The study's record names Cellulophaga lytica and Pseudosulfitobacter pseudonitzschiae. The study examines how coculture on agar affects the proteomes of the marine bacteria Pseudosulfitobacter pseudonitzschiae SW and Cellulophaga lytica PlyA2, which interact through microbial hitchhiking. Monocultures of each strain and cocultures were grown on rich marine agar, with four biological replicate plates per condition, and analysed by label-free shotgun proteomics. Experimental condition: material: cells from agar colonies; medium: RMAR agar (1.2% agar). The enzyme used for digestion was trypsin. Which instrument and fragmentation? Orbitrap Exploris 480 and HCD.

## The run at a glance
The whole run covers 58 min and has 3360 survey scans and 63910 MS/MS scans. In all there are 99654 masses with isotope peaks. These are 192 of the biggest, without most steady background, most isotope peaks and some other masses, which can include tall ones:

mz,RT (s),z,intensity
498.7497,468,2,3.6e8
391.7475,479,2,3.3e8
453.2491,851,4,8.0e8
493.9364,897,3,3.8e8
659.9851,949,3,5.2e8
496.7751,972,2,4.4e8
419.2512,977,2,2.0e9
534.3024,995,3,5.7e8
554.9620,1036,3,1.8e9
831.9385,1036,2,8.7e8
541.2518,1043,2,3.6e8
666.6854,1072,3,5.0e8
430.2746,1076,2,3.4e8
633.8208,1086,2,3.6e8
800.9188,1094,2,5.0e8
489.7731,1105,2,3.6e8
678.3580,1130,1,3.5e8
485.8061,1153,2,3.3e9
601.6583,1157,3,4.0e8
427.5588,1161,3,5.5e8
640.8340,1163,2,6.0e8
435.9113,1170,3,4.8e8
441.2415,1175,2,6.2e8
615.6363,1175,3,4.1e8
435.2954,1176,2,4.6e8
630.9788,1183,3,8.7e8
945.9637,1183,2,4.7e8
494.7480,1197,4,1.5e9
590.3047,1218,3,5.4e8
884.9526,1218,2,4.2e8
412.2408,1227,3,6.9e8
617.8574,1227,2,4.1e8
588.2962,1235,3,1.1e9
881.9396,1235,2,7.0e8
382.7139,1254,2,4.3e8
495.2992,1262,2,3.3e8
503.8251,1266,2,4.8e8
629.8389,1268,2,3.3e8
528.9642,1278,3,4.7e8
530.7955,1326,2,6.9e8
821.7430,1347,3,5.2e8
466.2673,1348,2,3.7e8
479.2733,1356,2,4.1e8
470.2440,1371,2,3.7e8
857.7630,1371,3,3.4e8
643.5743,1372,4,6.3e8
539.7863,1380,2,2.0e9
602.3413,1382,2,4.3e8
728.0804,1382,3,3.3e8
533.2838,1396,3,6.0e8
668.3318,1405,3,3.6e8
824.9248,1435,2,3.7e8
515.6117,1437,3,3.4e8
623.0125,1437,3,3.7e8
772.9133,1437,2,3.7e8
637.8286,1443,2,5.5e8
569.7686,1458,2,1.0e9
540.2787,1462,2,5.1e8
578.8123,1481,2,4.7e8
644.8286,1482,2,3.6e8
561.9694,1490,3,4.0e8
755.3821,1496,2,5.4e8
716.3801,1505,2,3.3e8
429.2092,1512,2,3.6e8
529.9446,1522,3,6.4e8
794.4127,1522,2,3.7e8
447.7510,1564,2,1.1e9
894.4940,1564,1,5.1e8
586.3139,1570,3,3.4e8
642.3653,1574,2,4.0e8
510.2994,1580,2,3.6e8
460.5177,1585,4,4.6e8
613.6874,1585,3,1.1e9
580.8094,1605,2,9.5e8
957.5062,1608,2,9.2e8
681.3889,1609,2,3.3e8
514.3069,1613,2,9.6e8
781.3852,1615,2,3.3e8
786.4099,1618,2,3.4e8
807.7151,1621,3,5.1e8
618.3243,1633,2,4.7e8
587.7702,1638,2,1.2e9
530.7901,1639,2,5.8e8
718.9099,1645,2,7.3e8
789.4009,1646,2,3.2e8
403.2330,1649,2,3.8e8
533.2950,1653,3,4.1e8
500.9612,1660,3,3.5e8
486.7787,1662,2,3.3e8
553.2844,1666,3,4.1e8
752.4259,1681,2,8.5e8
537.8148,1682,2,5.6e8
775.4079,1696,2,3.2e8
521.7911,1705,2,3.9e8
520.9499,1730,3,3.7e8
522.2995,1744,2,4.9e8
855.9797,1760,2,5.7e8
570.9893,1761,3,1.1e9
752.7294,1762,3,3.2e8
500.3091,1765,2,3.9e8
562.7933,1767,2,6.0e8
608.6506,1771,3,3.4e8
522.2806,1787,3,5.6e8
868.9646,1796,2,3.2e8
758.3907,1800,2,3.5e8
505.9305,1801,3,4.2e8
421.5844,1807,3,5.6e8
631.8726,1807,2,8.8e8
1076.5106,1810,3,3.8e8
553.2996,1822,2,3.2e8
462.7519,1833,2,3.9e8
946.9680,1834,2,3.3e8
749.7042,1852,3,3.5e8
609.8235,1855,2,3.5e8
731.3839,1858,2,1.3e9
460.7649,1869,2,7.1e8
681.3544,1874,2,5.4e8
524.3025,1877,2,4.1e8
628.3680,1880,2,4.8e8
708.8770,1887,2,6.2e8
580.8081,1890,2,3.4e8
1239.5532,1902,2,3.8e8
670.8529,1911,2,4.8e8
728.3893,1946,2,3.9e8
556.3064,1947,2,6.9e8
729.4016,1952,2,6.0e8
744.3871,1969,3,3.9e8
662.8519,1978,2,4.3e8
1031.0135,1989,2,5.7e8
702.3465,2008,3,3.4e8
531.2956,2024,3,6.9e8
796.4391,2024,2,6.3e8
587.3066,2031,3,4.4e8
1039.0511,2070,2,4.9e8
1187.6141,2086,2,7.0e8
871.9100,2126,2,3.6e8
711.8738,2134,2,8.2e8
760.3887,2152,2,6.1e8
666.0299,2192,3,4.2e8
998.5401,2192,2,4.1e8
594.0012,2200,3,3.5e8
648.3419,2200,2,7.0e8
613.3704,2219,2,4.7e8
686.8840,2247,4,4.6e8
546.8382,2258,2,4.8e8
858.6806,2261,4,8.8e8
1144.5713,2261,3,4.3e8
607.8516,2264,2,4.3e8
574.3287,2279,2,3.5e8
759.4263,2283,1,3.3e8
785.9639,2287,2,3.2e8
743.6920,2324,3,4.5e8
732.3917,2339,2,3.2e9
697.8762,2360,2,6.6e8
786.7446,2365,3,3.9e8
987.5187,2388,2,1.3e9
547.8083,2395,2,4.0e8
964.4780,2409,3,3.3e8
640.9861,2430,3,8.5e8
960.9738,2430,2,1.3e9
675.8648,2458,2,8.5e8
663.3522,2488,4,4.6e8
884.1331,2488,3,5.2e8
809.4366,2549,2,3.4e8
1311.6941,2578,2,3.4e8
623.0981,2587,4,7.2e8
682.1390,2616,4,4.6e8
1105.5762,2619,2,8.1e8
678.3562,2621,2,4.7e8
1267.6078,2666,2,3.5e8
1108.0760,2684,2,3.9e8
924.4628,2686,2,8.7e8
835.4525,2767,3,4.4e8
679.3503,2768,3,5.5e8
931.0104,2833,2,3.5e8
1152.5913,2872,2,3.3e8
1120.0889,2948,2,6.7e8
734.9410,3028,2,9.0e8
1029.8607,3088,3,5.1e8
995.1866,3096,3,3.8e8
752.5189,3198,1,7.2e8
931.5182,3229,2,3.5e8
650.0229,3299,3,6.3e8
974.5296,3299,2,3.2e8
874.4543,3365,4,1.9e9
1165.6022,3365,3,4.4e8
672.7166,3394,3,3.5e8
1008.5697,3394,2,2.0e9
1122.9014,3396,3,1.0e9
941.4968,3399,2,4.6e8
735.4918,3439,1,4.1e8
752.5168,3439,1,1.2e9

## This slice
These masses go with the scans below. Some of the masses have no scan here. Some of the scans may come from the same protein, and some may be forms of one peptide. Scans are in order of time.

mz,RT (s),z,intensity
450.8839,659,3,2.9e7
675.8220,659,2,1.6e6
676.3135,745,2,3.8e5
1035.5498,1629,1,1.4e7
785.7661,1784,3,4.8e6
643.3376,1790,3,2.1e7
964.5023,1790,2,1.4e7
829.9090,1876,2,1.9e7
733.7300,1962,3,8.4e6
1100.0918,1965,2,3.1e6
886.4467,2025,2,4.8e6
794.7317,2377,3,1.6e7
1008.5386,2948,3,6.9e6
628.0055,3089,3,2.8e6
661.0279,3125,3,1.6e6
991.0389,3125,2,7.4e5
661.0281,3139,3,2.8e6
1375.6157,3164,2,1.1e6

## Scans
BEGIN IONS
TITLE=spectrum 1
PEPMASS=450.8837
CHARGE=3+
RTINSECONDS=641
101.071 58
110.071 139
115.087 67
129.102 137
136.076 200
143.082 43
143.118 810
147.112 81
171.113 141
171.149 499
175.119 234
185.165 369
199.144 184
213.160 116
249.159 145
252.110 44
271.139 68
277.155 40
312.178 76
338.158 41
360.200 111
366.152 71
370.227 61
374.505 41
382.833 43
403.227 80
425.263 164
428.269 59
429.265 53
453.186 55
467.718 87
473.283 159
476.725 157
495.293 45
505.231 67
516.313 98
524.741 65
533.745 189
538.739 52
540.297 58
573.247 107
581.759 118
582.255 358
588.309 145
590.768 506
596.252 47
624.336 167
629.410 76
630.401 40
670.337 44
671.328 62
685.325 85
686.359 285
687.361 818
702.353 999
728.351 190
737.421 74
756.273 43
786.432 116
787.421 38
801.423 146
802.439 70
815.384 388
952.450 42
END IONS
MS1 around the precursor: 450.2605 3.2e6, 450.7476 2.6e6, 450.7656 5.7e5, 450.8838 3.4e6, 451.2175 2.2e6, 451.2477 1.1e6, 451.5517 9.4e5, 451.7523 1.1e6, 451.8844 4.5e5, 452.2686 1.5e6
Ions assigned:
175.119 y1
312.178 y2
425.263 y3
671.328 y5
728.351 y6
815.384 y7
952.450 y8
476.725 y8++
505.231 y9++
533.745 y10++
590.768 y11++
171.113 b2
467.718 y8-H2O++
524.741 y10-H2O++
581.759 y11-H2O++
582.255 y11-NH3++
143.118 a2
252.110 int. GGH
366.152 int. NGGH
110.071 imm(H)
Candidates, best first:
* GLNGGHSGMDIHR: 99%
Protein: Cytosol non-specific dipeptidase (Celly_0270, F0RH67)
Likely co-fragmented peptide: VVNDLANR/2 at m/z 450.75, with b2 199.144, y3 360.200, y4 473.283, y5 588.309, y6 702.353, y7 801.423

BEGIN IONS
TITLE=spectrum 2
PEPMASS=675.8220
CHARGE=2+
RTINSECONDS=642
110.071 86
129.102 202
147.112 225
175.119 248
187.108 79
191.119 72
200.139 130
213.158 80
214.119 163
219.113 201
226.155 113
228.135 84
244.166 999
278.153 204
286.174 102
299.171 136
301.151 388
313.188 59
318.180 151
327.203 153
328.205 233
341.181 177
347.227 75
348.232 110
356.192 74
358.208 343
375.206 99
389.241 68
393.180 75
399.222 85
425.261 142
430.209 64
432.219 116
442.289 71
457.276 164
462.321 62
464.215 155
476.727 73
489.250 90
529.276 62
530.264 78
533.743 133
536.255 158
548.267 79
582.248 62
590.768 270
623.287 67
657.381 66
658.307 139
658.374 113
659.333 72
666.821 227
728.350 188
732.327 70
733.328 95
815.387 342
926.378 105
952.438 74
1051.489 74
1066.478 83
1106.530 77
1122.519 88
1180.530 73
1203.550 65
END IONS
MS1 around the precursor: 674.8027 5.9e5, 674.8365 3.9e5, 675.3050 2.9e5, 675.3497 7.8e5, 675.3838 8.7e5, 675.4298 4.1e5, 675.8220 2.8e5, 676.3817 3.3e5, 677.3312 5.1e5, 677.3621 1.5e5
The same neutral mass as scan 1, at another charge and at about the same time. The peaks in common include scan 1's y1, y3, y6, y7, y8, y8++, y10++ and y11++.
Ions assigned:
175.119 y1
425.261 y3
728.350 y6
815.387 y7
952.438 y8
476.727 y8++
1066.478 y10
533.743 y10++
1180.530 y11
590.768 y11++
536.255 b6
623.287 b7
926.378 b10
582.248 y11-NH3++
666.821 precursor-H2O++
110.071 imm(H)
Candidates, best first:
* GLNGGHSGMDIHR: 99%
Protein: Cytosol non-specific dipeptidase (Celly_0270, F0RH67)

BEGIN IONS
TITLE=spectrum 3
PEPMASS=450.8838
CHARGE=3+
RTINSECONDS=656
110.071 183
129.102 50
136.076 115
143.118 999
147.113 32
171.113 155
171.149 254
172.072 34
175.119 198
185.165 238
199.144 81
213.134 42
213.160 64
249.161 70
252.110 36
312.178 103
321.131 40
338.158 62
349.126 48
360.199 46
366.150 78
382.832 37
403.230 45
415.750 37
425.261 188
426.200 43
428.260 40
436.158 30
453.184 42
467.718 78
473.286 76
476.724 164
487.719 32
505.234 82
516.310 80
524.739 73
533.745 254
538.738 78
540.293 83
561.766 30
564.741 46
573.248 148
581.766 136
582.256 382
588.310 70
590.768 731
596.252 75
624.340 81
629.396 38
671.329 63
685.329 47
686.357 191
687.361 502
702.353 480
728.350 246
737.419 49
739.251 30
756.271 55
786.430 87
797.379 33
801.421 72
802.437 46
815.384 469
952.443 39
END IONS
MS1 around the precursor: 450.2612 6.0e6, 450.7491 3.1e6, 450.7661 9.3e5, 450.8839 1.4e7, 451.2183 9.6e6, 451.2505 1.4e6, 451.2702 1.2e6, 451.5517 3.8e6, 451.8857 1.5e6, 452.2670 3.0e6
The same neutral mass as scan 2, in a different charge state and at about the same time. Shared peaks include that scan's y1, y3, y6, y7, y8, y8++, y10++ and y11++.
Ions assigned:
175.119 y1
312.178 y2
425.261 y3
213.134 y3++
540.293 y4
671.329 y5
728.350 y6
815.384 y7
952.443 y8
476.724 y8++
505.234 y9++
533.745 y10++
590.768 y11++
171.113 b2
797.379 y7-H2O
467.718 y8-H2O++
524.739 y10-H2O++
581.766 y11-H2O++
582.256 y11-NH3++
143.118 a2
172.072 int. NG
252.110 int. GGH
366.150 int. NGGH
110.071 imm(H)
Candidates, best first:
* GLNGGHSGMDIHR: 99%
Protein: Cytosol non-specific dipeptidase (Celly_0270, F0RH67)
Likely co-fragmented peptide: VVNDLANR/2 at m/z 450.75, with b2 199.144, y3 360.199, y4 473.286, y5 588.310, y6 702.353, y7 801.421

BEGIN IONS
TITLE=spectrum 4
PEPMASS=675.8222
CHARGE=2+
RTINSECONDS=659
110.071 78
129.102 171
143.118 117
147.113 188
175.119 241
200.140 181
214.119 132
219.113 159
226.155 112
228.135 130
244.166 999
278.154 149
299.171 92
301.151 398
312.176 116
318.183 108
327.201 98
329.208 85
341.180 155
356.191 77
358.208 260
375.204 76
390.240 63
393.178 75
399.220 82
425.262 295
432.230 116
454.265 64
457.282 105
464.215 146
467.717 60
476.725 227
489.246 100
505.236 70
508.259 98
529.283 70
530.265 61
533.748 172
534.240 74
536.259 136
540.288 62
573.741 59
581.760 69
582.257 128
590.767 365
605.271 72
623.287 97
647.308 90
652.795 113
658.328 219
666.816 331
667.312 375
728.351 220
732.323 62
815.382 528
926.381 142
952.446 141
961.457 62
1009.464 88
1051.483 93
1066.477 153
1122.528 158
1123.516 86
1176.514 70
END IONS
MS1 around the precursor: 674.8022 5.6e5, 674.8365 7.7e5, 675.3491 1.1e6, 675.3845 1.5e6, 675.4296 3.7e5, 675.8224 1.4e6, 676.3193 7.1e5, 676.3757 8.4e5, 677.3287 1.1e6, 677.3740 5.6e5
Same neutral mass as scan 3, in a different charge state and at about the same time. Recurring here: scan 3's y4, y6, y7, y8, y8++, y9++, y10++ and y11++.
Ions assigned:
175.119 y1
312.176 y2
425.262 y3
540.288 y4
728.351 y6
815.382 y7
952.446 y8
476.725 y8++
1009.464 y9
505.236 y9++
1066.477 y10
533.748 y10++
590.767 y11++
647.308 y12++
536.259 b6
623.287 b7
926.381 b10
1176.514 b12
467.717 y8-H2O++
581.760 y11-H2O++
582.257 y11-NH3++
605.271 b7-H2O
143.118 a2
508.259 a6
666.816 precursor-H2O++
667.312 precursor-NH3++
200.140 int. LN-CO
228.135 int. LN
110.071 imm(H)
Candidates, best first:
* GLNGGHSGMDIHR: 99%
Protein: Cytosol non-specific dipeptidase (Celly_0270, F0RH67)

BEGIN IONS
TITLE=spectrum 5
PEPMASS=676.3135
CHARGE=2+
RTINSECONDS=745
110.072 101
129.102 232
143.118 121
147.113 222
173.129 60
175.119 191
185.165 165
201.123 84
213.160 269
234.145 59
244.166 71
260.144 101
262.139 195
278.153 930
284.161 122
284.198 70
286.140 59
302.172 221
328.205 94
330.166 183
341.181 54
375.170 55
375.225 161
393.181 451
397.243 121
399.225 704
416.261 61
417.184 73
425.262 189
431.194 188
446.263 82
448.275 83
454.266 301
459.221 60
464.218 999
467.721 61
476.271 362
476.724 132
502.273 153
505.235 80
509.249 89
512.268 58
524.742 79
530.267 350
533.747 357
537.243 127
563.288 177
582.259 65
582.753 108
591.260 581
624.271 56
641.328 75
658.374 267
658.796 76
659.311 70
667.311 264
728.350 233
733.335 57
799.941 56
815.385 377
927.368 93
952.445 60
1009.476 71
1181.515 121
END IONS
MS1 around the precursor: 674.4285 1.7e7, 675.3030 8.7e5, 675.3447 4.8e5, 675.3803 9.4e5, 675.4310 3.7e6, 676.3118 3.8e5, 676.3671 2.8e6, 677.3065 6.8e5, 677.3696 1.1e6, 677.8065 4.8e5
Against scan 4, the neutral mass is about 0.98 Da heavier. Recurring here: scan 4's y1, y3, y6, y7, y8, y8++, y9++ and y10++. Shifted by that mass, divided by the ion's charge: that scan's b6 to 537.243, b7 to 624.271, b10 to 927.368, y11++ to 591.260.
Ions assigned:
175.119 y1
425.262 y3
728.350 y6
815.385 y7
952.445 y8
476.724 y8++
505.235 y9++
533.747 y10++
1181.515 y11
591.260 y11++
286.140 b3
537.243 b6
624.271 b7
927.368 b10
467.721 y8-H2O++
524.742 y10-H2O++
582.259 y11-H2O++
582.753 y11-NH3++
143.118 a2
509.249 a6
667.311 precursor-H2O++
417.184 int. GMDI
110.072 imm(H)
Candidates, best first:
* GLN[+0.9840]GGHSGMDIHR: 99%
Protein: Cytosol non-specific dipeptidase (Celly_0270, F0RH67)

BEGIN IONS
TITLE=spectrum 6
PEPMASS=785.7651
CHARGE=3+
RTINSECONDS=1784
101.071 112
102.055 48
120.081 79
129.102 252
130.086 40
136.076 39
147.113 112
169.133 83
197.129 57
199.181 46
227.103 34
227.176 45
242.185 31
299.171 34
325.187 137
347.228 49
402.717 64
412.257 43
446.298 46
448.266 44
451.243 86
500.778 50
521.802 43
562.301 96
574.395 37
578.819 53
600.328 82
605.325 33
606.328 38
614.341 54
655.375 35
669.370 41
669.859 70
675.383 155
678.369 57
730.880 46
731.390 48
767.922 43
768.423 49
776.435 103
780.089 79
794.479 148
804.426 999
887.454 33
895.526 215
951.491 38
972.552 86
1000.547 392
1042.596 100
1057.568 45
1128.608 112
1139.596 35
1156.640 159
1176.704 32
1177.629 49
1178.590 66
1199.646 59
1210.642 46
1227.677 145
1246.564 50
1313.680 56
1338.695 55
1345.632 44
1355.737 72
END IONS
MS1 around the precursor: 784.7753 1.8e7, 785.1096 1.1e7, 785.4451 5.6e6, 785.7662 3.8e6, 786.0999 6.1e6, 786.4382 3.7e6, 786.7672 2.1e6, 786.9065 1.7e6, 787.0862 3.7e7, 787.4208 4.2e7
Ions assigned:
147.113 y1
347.228 y3
446.298 y4
574.395 y5
794.479 y7
895.526 y8
448.266 y8++
1042.596 y9
521.802 y9++
1156.640 y10
578.819 y10++
1227.677 y11
614.341 y11++
1355.737 y12
678.369 y12++
776.435 y14++
562.301 b4
675.383 b5
804.426 b6
402.717 b6++
451.243 b7++
1000.547 b8
500.778 b8++
1128.608 b9
1199.646 b10
600.328 b10++
1313.680 b11
730.880 b12++
129.102 y1-H2O
130.086 y1-NH3
1210.642 y11-NH3
1338.695 y12-NH3
669.370 y12-H2O++
669.859 y12-NH3++
767.922 y14-NH3++
972.552 a8
780.089 precursor-NH3+++
169.133 int. PV-CO
197.129 int. PV
227.103 int. EP
299.171 int. VQA
325.187 int. PVQ
101.071 imm(Q)
102.055 imm(E)
120.081 imm(F)
136.076 imm(Y)
768.423 y14-NH3++ isotope
Candidates, best first:
* RIYELEPVQANFTGYKVTVK: 99%
Protein: Cytosol non-specific dipeptidase (Celly_0270, F0RH67)

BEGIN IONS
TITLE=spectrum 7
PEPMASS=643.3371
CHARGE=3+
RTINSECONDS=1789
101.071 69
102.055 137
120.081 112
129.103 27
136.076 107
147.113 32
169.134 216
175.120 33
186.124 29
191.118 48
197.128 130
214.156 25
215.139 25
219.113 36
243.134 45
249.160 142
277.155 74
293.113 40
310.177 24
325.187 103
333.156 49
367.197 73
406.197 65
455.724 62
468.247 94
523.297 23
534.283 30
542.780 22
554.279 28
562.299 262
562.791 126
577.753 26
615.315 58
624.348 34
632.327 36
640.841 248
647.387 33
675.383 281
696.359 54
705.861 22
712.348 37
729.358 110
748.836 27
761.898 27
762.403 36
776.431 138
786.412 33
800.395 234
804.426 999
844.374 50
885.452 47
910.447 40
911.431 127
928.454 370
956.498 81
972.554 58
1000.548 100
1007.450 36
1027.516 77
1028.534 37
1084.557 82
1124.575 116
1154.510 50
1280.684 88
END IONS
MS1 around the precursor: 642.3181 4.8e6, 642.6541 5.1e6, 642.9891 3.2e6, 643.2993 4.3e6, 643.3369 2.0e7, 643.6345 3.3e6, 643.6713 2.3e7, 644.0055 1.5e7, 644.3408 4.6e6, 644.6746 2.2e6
Against scan 6, this peptide measures about 427.28 Da lighter. Shared peaks include that scan's b4, b5, b6, b8 and y1. Moved by the same mass: scan 6's y7 to 367.197 (y3 here), y8 to 468.247 (y4 here), y9 to 615.315 (y5 here), y10 to 729.358 (y6 here), y11 to 800.395 (y7 here).
Ions assigned:
147.113 y1
310.177 y2
367.197 y3
468.247 y4
615.315 y5
729.358 y6
800.395 y7
928.454 y8
1027.516 y9
1124.575 y10
562.791 y10++
562.299 b4
675.383 b5
804.426 b6
1000.548 b8
129.103 y1-H2O
910.447 y8-H2O
911.431 y8-NH3
455.724 y8-H2O++
554.279 y10-NH3++
786.412 b6-H2O
647.387 a5
776.431 a6
972.554 a8
169.134 int. PV-CO
197.128 int. PV
215.139 int. EL-CO
243.134 int. EL
249.160 int. IY-CO
277.155 int. IY
293.113 int. YE
325.187 int. PVQ
333.156 int. ANF
406.197 int. IYE
101.071 imm(Q)
102.055 imm(E)
120.081 imm(F)
136.076 imm(Y)
Candidates, best first:
* RIYELEPVQANFTGYK: 99%
Protein: Cytosol non-specific dipeptidase (Celly_0270, F0RH67)

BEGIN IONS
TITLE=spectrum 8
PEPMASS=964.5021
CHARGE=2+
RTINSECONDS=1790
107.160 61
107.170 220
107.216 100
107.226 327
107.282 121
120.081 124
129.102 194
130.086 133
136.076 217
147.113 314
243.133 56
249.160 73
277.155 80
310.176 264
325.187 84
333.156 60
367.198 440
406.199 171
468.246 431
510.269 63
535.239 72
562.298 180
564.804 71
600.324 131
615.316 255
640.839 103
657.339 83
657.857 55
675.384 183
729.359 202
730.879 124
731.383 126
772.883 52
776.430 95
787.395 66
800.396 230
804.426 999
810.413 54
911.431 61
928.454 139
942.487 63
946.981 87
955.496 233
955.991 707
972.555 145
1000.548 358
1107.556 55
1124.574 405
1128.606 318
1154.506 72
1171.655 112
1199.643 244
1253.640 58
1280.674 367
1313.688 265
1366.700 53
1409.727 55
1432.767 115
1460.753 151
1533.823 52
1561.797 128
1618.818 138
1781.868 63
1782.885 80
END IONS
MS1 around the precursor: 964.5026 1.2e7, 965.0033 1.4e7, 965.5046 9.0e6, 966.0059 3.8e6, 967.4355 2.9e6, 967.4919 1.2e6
Same neutral mass as scan 7, in a different charge state and at about the same time. Shared peaks include scan 7's y2, y3, y4, y5, y6, y7, y8 and y10.
Ions assigned:
147.113 y1
310.176 y2
367.198 y3
468.246 y4
615.316 y5
729.359 y6
800.396 y7
928.454 y8
1124.574 y10
1366.700 y12
562.298 b4
675.384 b5
804.426 b6
1000.548 b8
1128.606 b9
564.804 b9++
1199.643 b10
600.324 b10++
1313.688 b11
1460.753 b12
730.879 b12++
1561.797 b13
1618.818 b14
129.102 y1-H2O
130.086 y1-NH3
911.431 y8-NH3
1107.556 y10-NH3
787.395 b6-NH3
776.430 a6
972.555 a8
1171.655 a10
1432.767 a12
955.496 precursor-H2O++
955.991 precursor-NH3++
243.133 int. EL
249.160 int. IY-CO
277.155 int. IY
325.187 int. PVQ
333.156 int. ANF
406.199 int. IYE
510.269 int. PVQAN
535.239 int. YELE
657.339 int. PVQANF
120.081 imm(F)
136.076 imm(Y)
731.383 b12++ isotope
Candidates, best first:
* RIYELEPVQANFTGYK: 99%
Protein: Cytosol non-specific dipeptidase (Celly_0270, F0RH67)

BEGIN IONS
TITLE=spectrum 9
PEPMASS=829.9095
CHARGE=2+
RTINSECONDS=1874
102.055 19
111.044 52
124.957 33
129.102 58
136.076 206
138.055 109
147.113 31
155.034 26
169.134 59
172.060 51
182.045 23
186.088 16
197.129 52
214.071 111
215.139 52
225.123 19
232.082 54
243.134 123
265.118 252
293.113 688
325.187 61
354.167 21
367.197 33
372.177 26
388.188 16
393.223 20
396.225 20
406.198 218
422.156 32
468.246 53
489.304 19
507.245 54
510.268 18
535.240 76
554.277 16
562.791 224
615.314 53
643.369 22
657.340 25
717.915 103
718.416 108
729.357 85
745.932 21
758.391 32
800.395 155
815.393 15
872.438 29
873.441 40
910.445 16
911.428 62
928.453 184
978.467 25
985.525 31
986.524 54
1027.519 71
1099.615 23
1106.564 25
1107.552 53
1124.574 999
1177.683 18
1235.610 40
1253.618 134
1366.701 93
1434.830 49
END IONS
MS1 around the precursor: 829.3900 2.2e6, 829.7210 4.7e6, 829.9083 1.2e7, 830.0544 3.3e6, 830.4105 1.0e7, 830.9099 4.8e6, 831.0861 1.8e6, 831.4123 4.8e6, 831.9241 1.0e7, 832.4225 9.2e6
Relative to scan 7, this peptide measures about 269.19 Da lighter. The peaks in common include that scan's y4, y5, y6, y7, y8, y9, y10 and y10++. Moved by the same mass: that scan's b4 to 293.113 (b2 here), b5 to 406.198 (b3 here), b6 to 535.240 (b4 here).
Ions assigned:
147.113 y1
367.197 y3
468.246 y4
615.314 y5
729.357 y6
800.395 y7
928.453 y8
1027.519 y9
1124.574 y10
562.791 y10++
1253.618 y11
1366.701 y12
293.113 b2
406.198 b3
535.240 b4
129.102 y1-H2O
910.445 y8-H2O
911.428 y8-NH3
1106.564 y10-H2O
1107.552 y10-NH3
554.277 y10-NH3++
1235.610 y11-H2O
388.188 b3-H2O
265.118 a2
507.245 a4
169.134 int. PV-CO
186.088 int. AN
197.129 int. PV
215.139 int. EL-CO
225.123 int. EL-H2O
243.134 int. EL
325.187 int. PVQ
354.167 int. ELE-H2O
372.177 int. ELE
396.225 int. PVQA
510.268 int. PVQAN
657.340 int. PVQANF
102.055 imm(E)
136.076 imm(Y)
Candidates, best first:
* YELEPVQANFTGYK: 99%
Protein: Cytosol non-specific dipeptidase (Celly_0270, F0RH67)

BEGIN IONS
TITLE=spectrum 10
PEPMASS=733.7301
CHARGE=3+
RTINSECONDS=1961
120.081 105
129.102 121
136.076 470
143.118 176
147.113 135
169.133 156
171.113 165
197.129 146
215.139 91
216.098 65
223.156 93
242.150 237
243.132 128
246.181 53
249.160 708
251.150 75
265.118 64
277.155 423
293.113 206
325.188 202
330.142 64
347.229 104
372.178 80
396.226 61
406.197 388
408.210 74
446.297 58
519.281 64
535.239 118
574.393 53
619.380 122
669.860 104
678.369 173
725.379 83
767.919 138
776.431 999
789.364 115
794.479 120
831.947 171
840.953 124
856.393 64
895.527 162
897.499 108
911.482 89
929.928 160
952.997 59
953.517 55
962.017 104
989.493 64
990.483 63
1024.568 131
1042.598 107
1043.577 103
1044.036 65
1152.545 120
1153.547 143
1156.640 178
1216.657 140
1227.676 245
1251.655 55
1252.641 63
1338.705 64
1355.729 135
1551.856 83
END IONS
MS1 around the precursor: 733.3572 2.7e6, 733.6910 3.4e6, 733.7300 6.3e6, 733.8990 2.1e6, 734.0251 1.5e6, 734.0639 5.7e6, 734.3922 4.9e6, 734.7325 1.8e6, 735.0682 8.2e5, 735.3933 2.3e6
Compared with scan 6, this peptide measures about 156.10 Da lighter. Shared peaks include scan 6's y7, y8, y9, y10, y11, y12, y12++ and y14++. Moved by the same mass: that scan's b4 to 406.197 (b3 here), b5 to 519.281 (b4 here).
Ions assigned:
147.113 y1
246.181 y2
347.229 y3
446.297 y4
574.393 y5
794.479 y7
895.527 y8
1042.598 y9
1156.640 y10
1227.676 y11
1355.729 y12
678.369 y12++
1551.856 y14
776.431 y14++
840.953 y15++
897.499 y16++
962.017 y17++
277.155 b2
406.197 b3
519.281 b4
129.102 y1-H2O
215.139 y4-NH3++
1338.705 y12-NH3
669.860 y12-NH3++
767.919 y14-NH3++
831.947 y15-H2O++
249.160 a2
169.133 int. PV-CO
197.129 int. PV
265.118 int. YE-CO
293.113 int. YE
325.188 int. PVQ
372.178 int. ELE
396.226 int. PVQA
535.239 int. YELE
120.081 imm(F)
136.076 imm(Y)
Candidates, best first:
* IYELEPVQANFTGYKVTVK: 99%
Protein: Cytosol non-specific dipeptidase (Celly_0270, F0RH67)

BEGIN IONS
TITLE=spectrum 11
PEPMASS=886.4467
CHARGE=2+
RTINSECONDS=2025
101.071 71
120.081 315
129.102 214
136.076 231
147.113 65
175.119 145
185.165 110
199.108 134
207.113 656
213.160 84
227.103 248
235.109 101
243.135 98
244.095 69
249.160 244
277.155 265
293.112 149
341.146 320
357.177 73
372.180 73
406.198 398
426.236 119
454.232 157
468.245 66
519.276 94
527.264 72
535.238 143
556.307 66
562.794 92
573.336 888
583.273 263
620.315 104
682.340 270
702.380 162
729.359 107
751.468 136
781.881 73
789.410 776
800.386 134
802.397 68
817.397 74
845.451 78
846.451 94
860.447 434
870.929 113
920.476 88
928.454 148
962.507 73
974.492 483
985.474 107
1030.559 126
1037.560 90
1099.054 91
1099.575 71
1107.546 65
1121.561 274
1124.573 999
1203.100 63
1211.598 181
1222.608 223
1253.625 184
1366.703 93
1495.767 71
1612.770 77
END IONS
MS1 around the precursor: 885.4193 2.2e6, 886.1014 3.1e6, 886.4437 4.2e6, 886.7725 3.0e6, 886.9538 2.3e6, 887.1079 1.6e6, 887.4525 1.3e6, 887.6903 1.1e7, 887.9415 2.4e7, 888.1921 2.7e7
Relative to scan 9, the neutral mass is about 113.07 Da heavier. Shared peaks include scan 9's y4, y6, y7, y8, y10, y10++, y11 and y12. Moved by the same mass: that scan's b2 to 406.198 (b3 here), b3 to 519.276 (b4 here).
Ions assigned:
147.113 y1
468.245 y4
729.359 y6
800.386 y7
928.454 y8
1124.573 y10
562.794 y10++
1253.625 y11
1366.703 y12
1495.767 y13
277.155 b2
406.198 b3
519.276 b4
129.102 y1-H2O
1107.546 y10-NH3
249.160 a2
372.180 int. ELE
454.232 int. EPVQ
535.238 int. YELE
101.071 imm(Q)
120.081 imm(F)
136.076 imm(Y)
Candidates, best first:
* IYELEPVQANFTGYK: 90%
Protein: Cytosol non-specific dipeptidase (Celly_0270, F0RH67)
Likely co-fragmented peptide: SFPENIEVKQDFTFNASEPSTLR/3 at m/z 886.11, with y1 175.119, b2 235.109, y5 573.336, y6 702.380, y7 789.410, y8 860.447, y9 974.492, y10 1121.561, y11 1222.608, y14 1612.770

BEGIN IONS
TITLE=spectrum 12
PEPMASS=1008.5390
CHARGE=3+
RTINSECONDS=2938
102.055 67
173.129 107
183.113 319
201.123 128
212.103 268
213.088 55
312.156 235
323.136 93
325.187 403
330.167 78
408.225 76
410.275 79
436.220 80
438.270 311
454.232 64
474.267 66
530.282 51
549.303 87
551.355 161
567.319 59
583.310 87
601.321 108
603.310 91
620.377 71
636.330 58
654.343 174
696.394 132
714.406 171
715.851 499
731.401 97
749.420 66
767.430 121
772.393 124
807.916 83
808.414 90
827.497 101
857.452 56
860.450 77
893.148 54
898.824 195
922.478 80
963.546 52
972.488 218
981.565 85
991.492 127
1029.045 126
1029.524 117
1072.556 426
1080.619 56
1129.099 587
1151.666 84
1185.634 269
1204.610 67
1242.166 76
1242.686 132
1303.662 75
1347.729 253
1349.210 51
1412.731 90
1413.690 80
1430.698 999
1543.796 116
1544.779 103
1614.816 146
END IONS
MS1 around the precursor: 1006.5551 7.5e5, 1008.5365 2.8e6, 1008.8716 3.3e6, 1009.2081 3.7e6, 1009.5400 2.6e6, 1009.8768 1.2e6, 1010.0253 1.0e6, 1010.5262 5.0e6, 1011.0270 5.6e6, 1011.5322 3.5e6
Ions assigned:
474.267 y4
603.310 y5
731.401 y6
860.450 y7
991.492 y8
1204.610 y10
1430.698 y12
715.851 y12++
1543.796 y13
772.393 y13++
1614.816 y14
807.916 y14++
857.452 y15++
972.488 y17++
1029.045 y18++
1072.556 y19++
1129.099 y20++
1185.634 y21++
1242.166 y22++
1347.729 y24++
898.824 y24+++
201.123 b2
330.167 b3
654.343 b6
767.430 b7
1080.619 b10
1413.690 y12-NH3
183.113 b2-H2O
312.156 b3-H2O
636.330 b6-H2O
749.420 b7-H2O
173.129 a2
212.103 int. PN
325.187 int. PNL
438.270 int. PNLI
454.232 int. EPNL
551.355 int. PNLII
102.055 imm(E)
808.414 y14++ isotope
Candidates, best first:
* VTEPNLIISLTEVALPENVMEKEAQQK: 99%
Protein: Cytosol non-specific dipeptidase (Celly_0270, F0RH67)

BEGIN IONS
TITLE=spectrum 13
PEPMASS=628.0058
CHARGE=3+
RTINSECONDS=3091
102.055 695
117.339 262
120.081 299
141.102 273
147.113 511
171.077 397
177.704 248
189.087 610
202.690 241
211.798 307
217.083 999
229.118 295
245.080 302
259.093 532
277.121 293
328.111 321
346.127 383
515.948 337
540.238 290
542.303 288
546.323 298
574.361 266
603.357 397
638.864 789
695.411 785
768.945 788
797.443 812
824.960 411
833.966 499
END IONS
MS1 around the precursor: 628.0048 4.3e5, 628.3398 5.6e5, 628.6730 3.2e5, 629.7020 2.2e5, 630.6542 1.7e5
Ions assigned:
147.113 y1
574.361 y5
546.323 y9++
603.357 y10++
638.864 y11++
695.411 y12++
768.945 y13++
217.083 b2
346.127 b3
824.960 y14-NH3++
328.111 b3-H2O
189.087 a2
245.080 int. DE
277.121 int. EF
102.055 imm(E)
120.081 imm(F)
Candidates, best first:
* TDEFLANFEKLVNTIK: 99%
Protein: Cytosol non-specific dipeptidase (Celly_0270, F0RH67)

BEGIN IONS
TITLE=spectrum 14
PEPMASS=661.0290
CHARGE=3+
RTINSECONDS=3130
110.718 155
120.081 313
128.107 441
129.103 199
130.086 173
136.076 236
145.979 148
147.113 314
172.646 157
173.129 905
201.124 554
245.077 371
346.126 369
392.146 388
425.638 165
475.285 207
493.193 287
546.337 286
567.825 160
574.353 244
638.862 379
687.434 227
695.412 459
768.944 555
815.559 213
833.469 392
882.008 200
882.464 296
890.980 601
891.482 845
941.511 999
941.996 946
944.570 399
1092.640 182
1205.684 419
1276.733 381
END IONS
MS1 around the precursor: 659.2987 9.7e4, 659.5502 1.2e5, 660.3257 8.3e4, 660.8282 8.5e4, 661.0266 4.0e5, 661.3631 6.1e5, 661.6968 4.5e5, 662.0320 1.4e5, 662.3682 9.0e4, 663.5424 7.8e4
Relative to scan 13, the neutral mass is about 99.07 Da heavier. Shared peaks include scan 13's y1, y5, y11++, y12++ and y13++.
Ions assigned:
147.113 y1
475.285 y4
574.353 y5
687.434 y6
944.570 y8
546.337 y9++
1205.684 y10
1276.733 y11
638.862 y11++
695.412 y12++
768.944 y13++
833.469 y14++
890.980 y15++
941.511 y16++
201.124 b2
129.103 y1-H2O
130.086 y1-NH3
882.464 y15-NH3++
173.129 a2
245.077 int. DE
346.126 int. TDE
392.146 int. DEF
493.193 int. TDEF
120.081 imm(F)
891.482 y15++ isotope
Candidates, best first:
* VTDEFLANFEKLVNTIK: 99%
Protein: Cytosol non-specific dipeptidase (Celly_0270, F0RH67)

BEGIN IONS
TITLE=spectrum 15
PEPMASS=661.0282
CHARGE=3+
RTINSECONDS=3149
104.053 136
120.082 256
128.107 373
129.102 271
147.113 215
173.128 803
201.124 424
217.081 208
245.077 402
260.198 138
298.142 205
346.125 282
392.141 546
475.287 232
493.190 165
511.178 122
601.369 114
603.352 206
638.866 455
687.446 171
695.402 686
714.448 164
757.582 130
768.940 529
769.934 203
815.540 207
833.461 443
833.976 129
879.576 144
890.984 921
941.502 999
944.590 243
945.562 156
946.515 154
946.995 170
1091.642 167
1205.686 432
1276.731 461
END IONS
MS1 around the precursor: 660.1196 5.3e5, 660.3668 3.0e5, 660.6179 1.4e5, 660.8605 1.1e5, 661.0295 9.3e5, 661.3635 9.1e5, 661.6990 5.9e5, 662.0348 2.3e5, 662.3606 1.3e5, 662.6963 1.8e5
The same precursor as scan 14 and at about the same time. The peaks in common include scan 14's y10, y11, y11++, y12++, y13++, y14++, y15++ and y16++.
Ions assigned:
147.113 y1
260.198 y2
475.287 y4
687.446 y6
815.540 y7
944.590 y8
1091.642 y9
1205.686 y10
603.352 y10++
1276.731 y11
638.866 y11++
695.402 y12++
768.940 y13++
833.461 y14++
890.984 y15++
941.502 y16++
201.124 b2
129.102 y1-H2O
298.142 b3-H2O
173.128 a2
217.081 int. TD
245.077 int. DE
346.125 int. TDE
493.190 int. TDEF
120.082 imm(F)
Candidates, best first:
* VTDEFLANFEKLVNTIK: 99%
Protein: Cytosol non-specific dipeptidase (Celly_0270, F0RH67)

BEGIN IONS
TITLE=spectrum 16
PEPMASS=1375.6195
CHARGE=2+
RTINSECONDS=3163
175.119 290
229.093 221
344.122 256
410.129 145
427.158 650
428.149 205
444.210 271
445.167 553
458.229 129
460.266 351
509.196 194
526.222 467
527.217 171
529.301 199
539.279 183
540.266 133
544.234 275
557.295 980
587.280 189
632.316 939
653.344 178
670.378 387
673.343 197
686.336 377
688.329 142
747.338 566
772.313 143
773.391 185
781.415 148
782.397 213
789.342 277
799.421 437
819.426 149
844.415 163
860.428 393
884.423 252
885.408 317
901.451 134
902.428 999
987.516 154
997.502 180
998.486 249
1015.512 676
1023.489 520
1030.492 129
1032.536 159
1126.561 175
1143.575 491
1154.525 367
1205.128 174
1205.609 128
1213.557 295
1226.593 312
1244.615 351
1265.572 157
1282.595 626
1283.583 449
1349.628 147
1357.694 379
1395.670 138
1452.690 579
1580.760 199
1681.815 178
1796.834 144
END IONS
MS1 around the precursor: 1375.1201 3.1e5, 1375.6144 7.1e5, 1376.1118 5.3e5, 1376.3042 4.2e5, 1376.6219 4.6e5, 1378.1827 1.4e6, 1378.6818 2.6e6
Ions assigned:
175.119 y1
460.266 y3
632.316 y5
747.338 y6
860.428 y7
1023.489 y8
1154.525 y9
1282.595 y10
1395.670 y11
1452.690 y12
1580.760 y13
1681.815 y14
1796.834 y15
229.093 b2
344.122 b3
445.167 b4
544.234 b5
1265.572 y10-NH3
427.158 b4-H2O
428.149 b4-NH3
526.222 b5-H2O
527.217 b5-NH3
Candidates, best first:
* NNDTVFDFDTQGIQMYIDGDWVR at M+1: 99%
Protein: Cytosol non-specific dipeptidase (Celly_0270, F0RH67)

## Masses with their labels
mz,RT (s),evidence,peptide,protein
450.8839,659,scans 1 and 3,GLNGGHSGMDIHR,Cytosol non-specific dipeptidase (F0RH67)
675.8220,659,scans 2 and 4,GLNGGHSGMDIHR,Cytosol non-specific dipeptidase (F0RH67)
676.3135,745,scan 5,GLN[+0.9840]GGHSGMDIHR,Cytosol non-specific dipeptidase (F0RH67)
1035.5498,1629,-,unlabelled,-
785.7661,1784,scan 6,RIYELEPVQANFTGYKVTVK,Cytosol non-specific dipeptidase (F0RH67)
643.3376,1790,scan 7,RIYELEPVQANFTGYK,Cytosol non-specific dipeptidase (F0RH67)
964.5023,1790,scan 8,RIYELEPVQANFTGYK,Cytosol non-specific dipeptidase (F0RH67)
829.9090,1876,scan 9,YELEPVQANFTGYK,Cytosol non-specific dipeptidase (F0RH67)
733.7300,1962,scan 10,IYELEPVQANFTGYKVTVK,Cytosol non-specific dipeptidase (F0RH67)
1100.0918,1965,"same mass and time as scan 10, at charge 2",IYELEPVQANFTGYKVTVK,Cytosol non-specific dipeptidase (F0RH67)
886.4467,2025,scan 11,IYELEPVQANFTGYK,Cytosol non-specific dipeptidase (F0RH67)
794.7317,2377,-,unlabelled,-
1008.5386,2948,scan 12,VTEPNLIISLTEVALPENVMEKEAQQK,Cytosol non-specific dipeptidase (F0RH67)
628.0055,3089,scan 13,TDEFLANFEKLVNTIK,Cytosol non-specific dipeptidase (F0RH67)
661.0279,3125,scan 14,VTDEFLANFEKLVNTIK,Cytosol non-specific dipeptidase (F0RH67)
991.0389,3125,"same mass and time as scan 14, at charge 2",VTDEFLANFEKLVNTIK,Cytosol non-specific dipeptidase (F0RH67)
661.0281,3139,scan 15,VTDEFLANFEKLVNTIK,Cytosol non-specific dipeptidase (F0RH67)
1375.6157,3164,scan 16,NNDTVFDFDTQGIQMYIDGDWVR at M+1,Cytosol non-specific dipeptidase (F0RH67)

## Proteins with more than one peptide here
- Scans 1, 2, 3, 4, 5, 6, 7, 8, 9, 10, 11, 12, 13, 14, 15 and 16: 10 peptides of Cytosol non-specific dipeptidase (Celly_0270, F0RH67). These scans cover residues 85-107, 191-223, 271-287 and 292-318 of its 483 residues.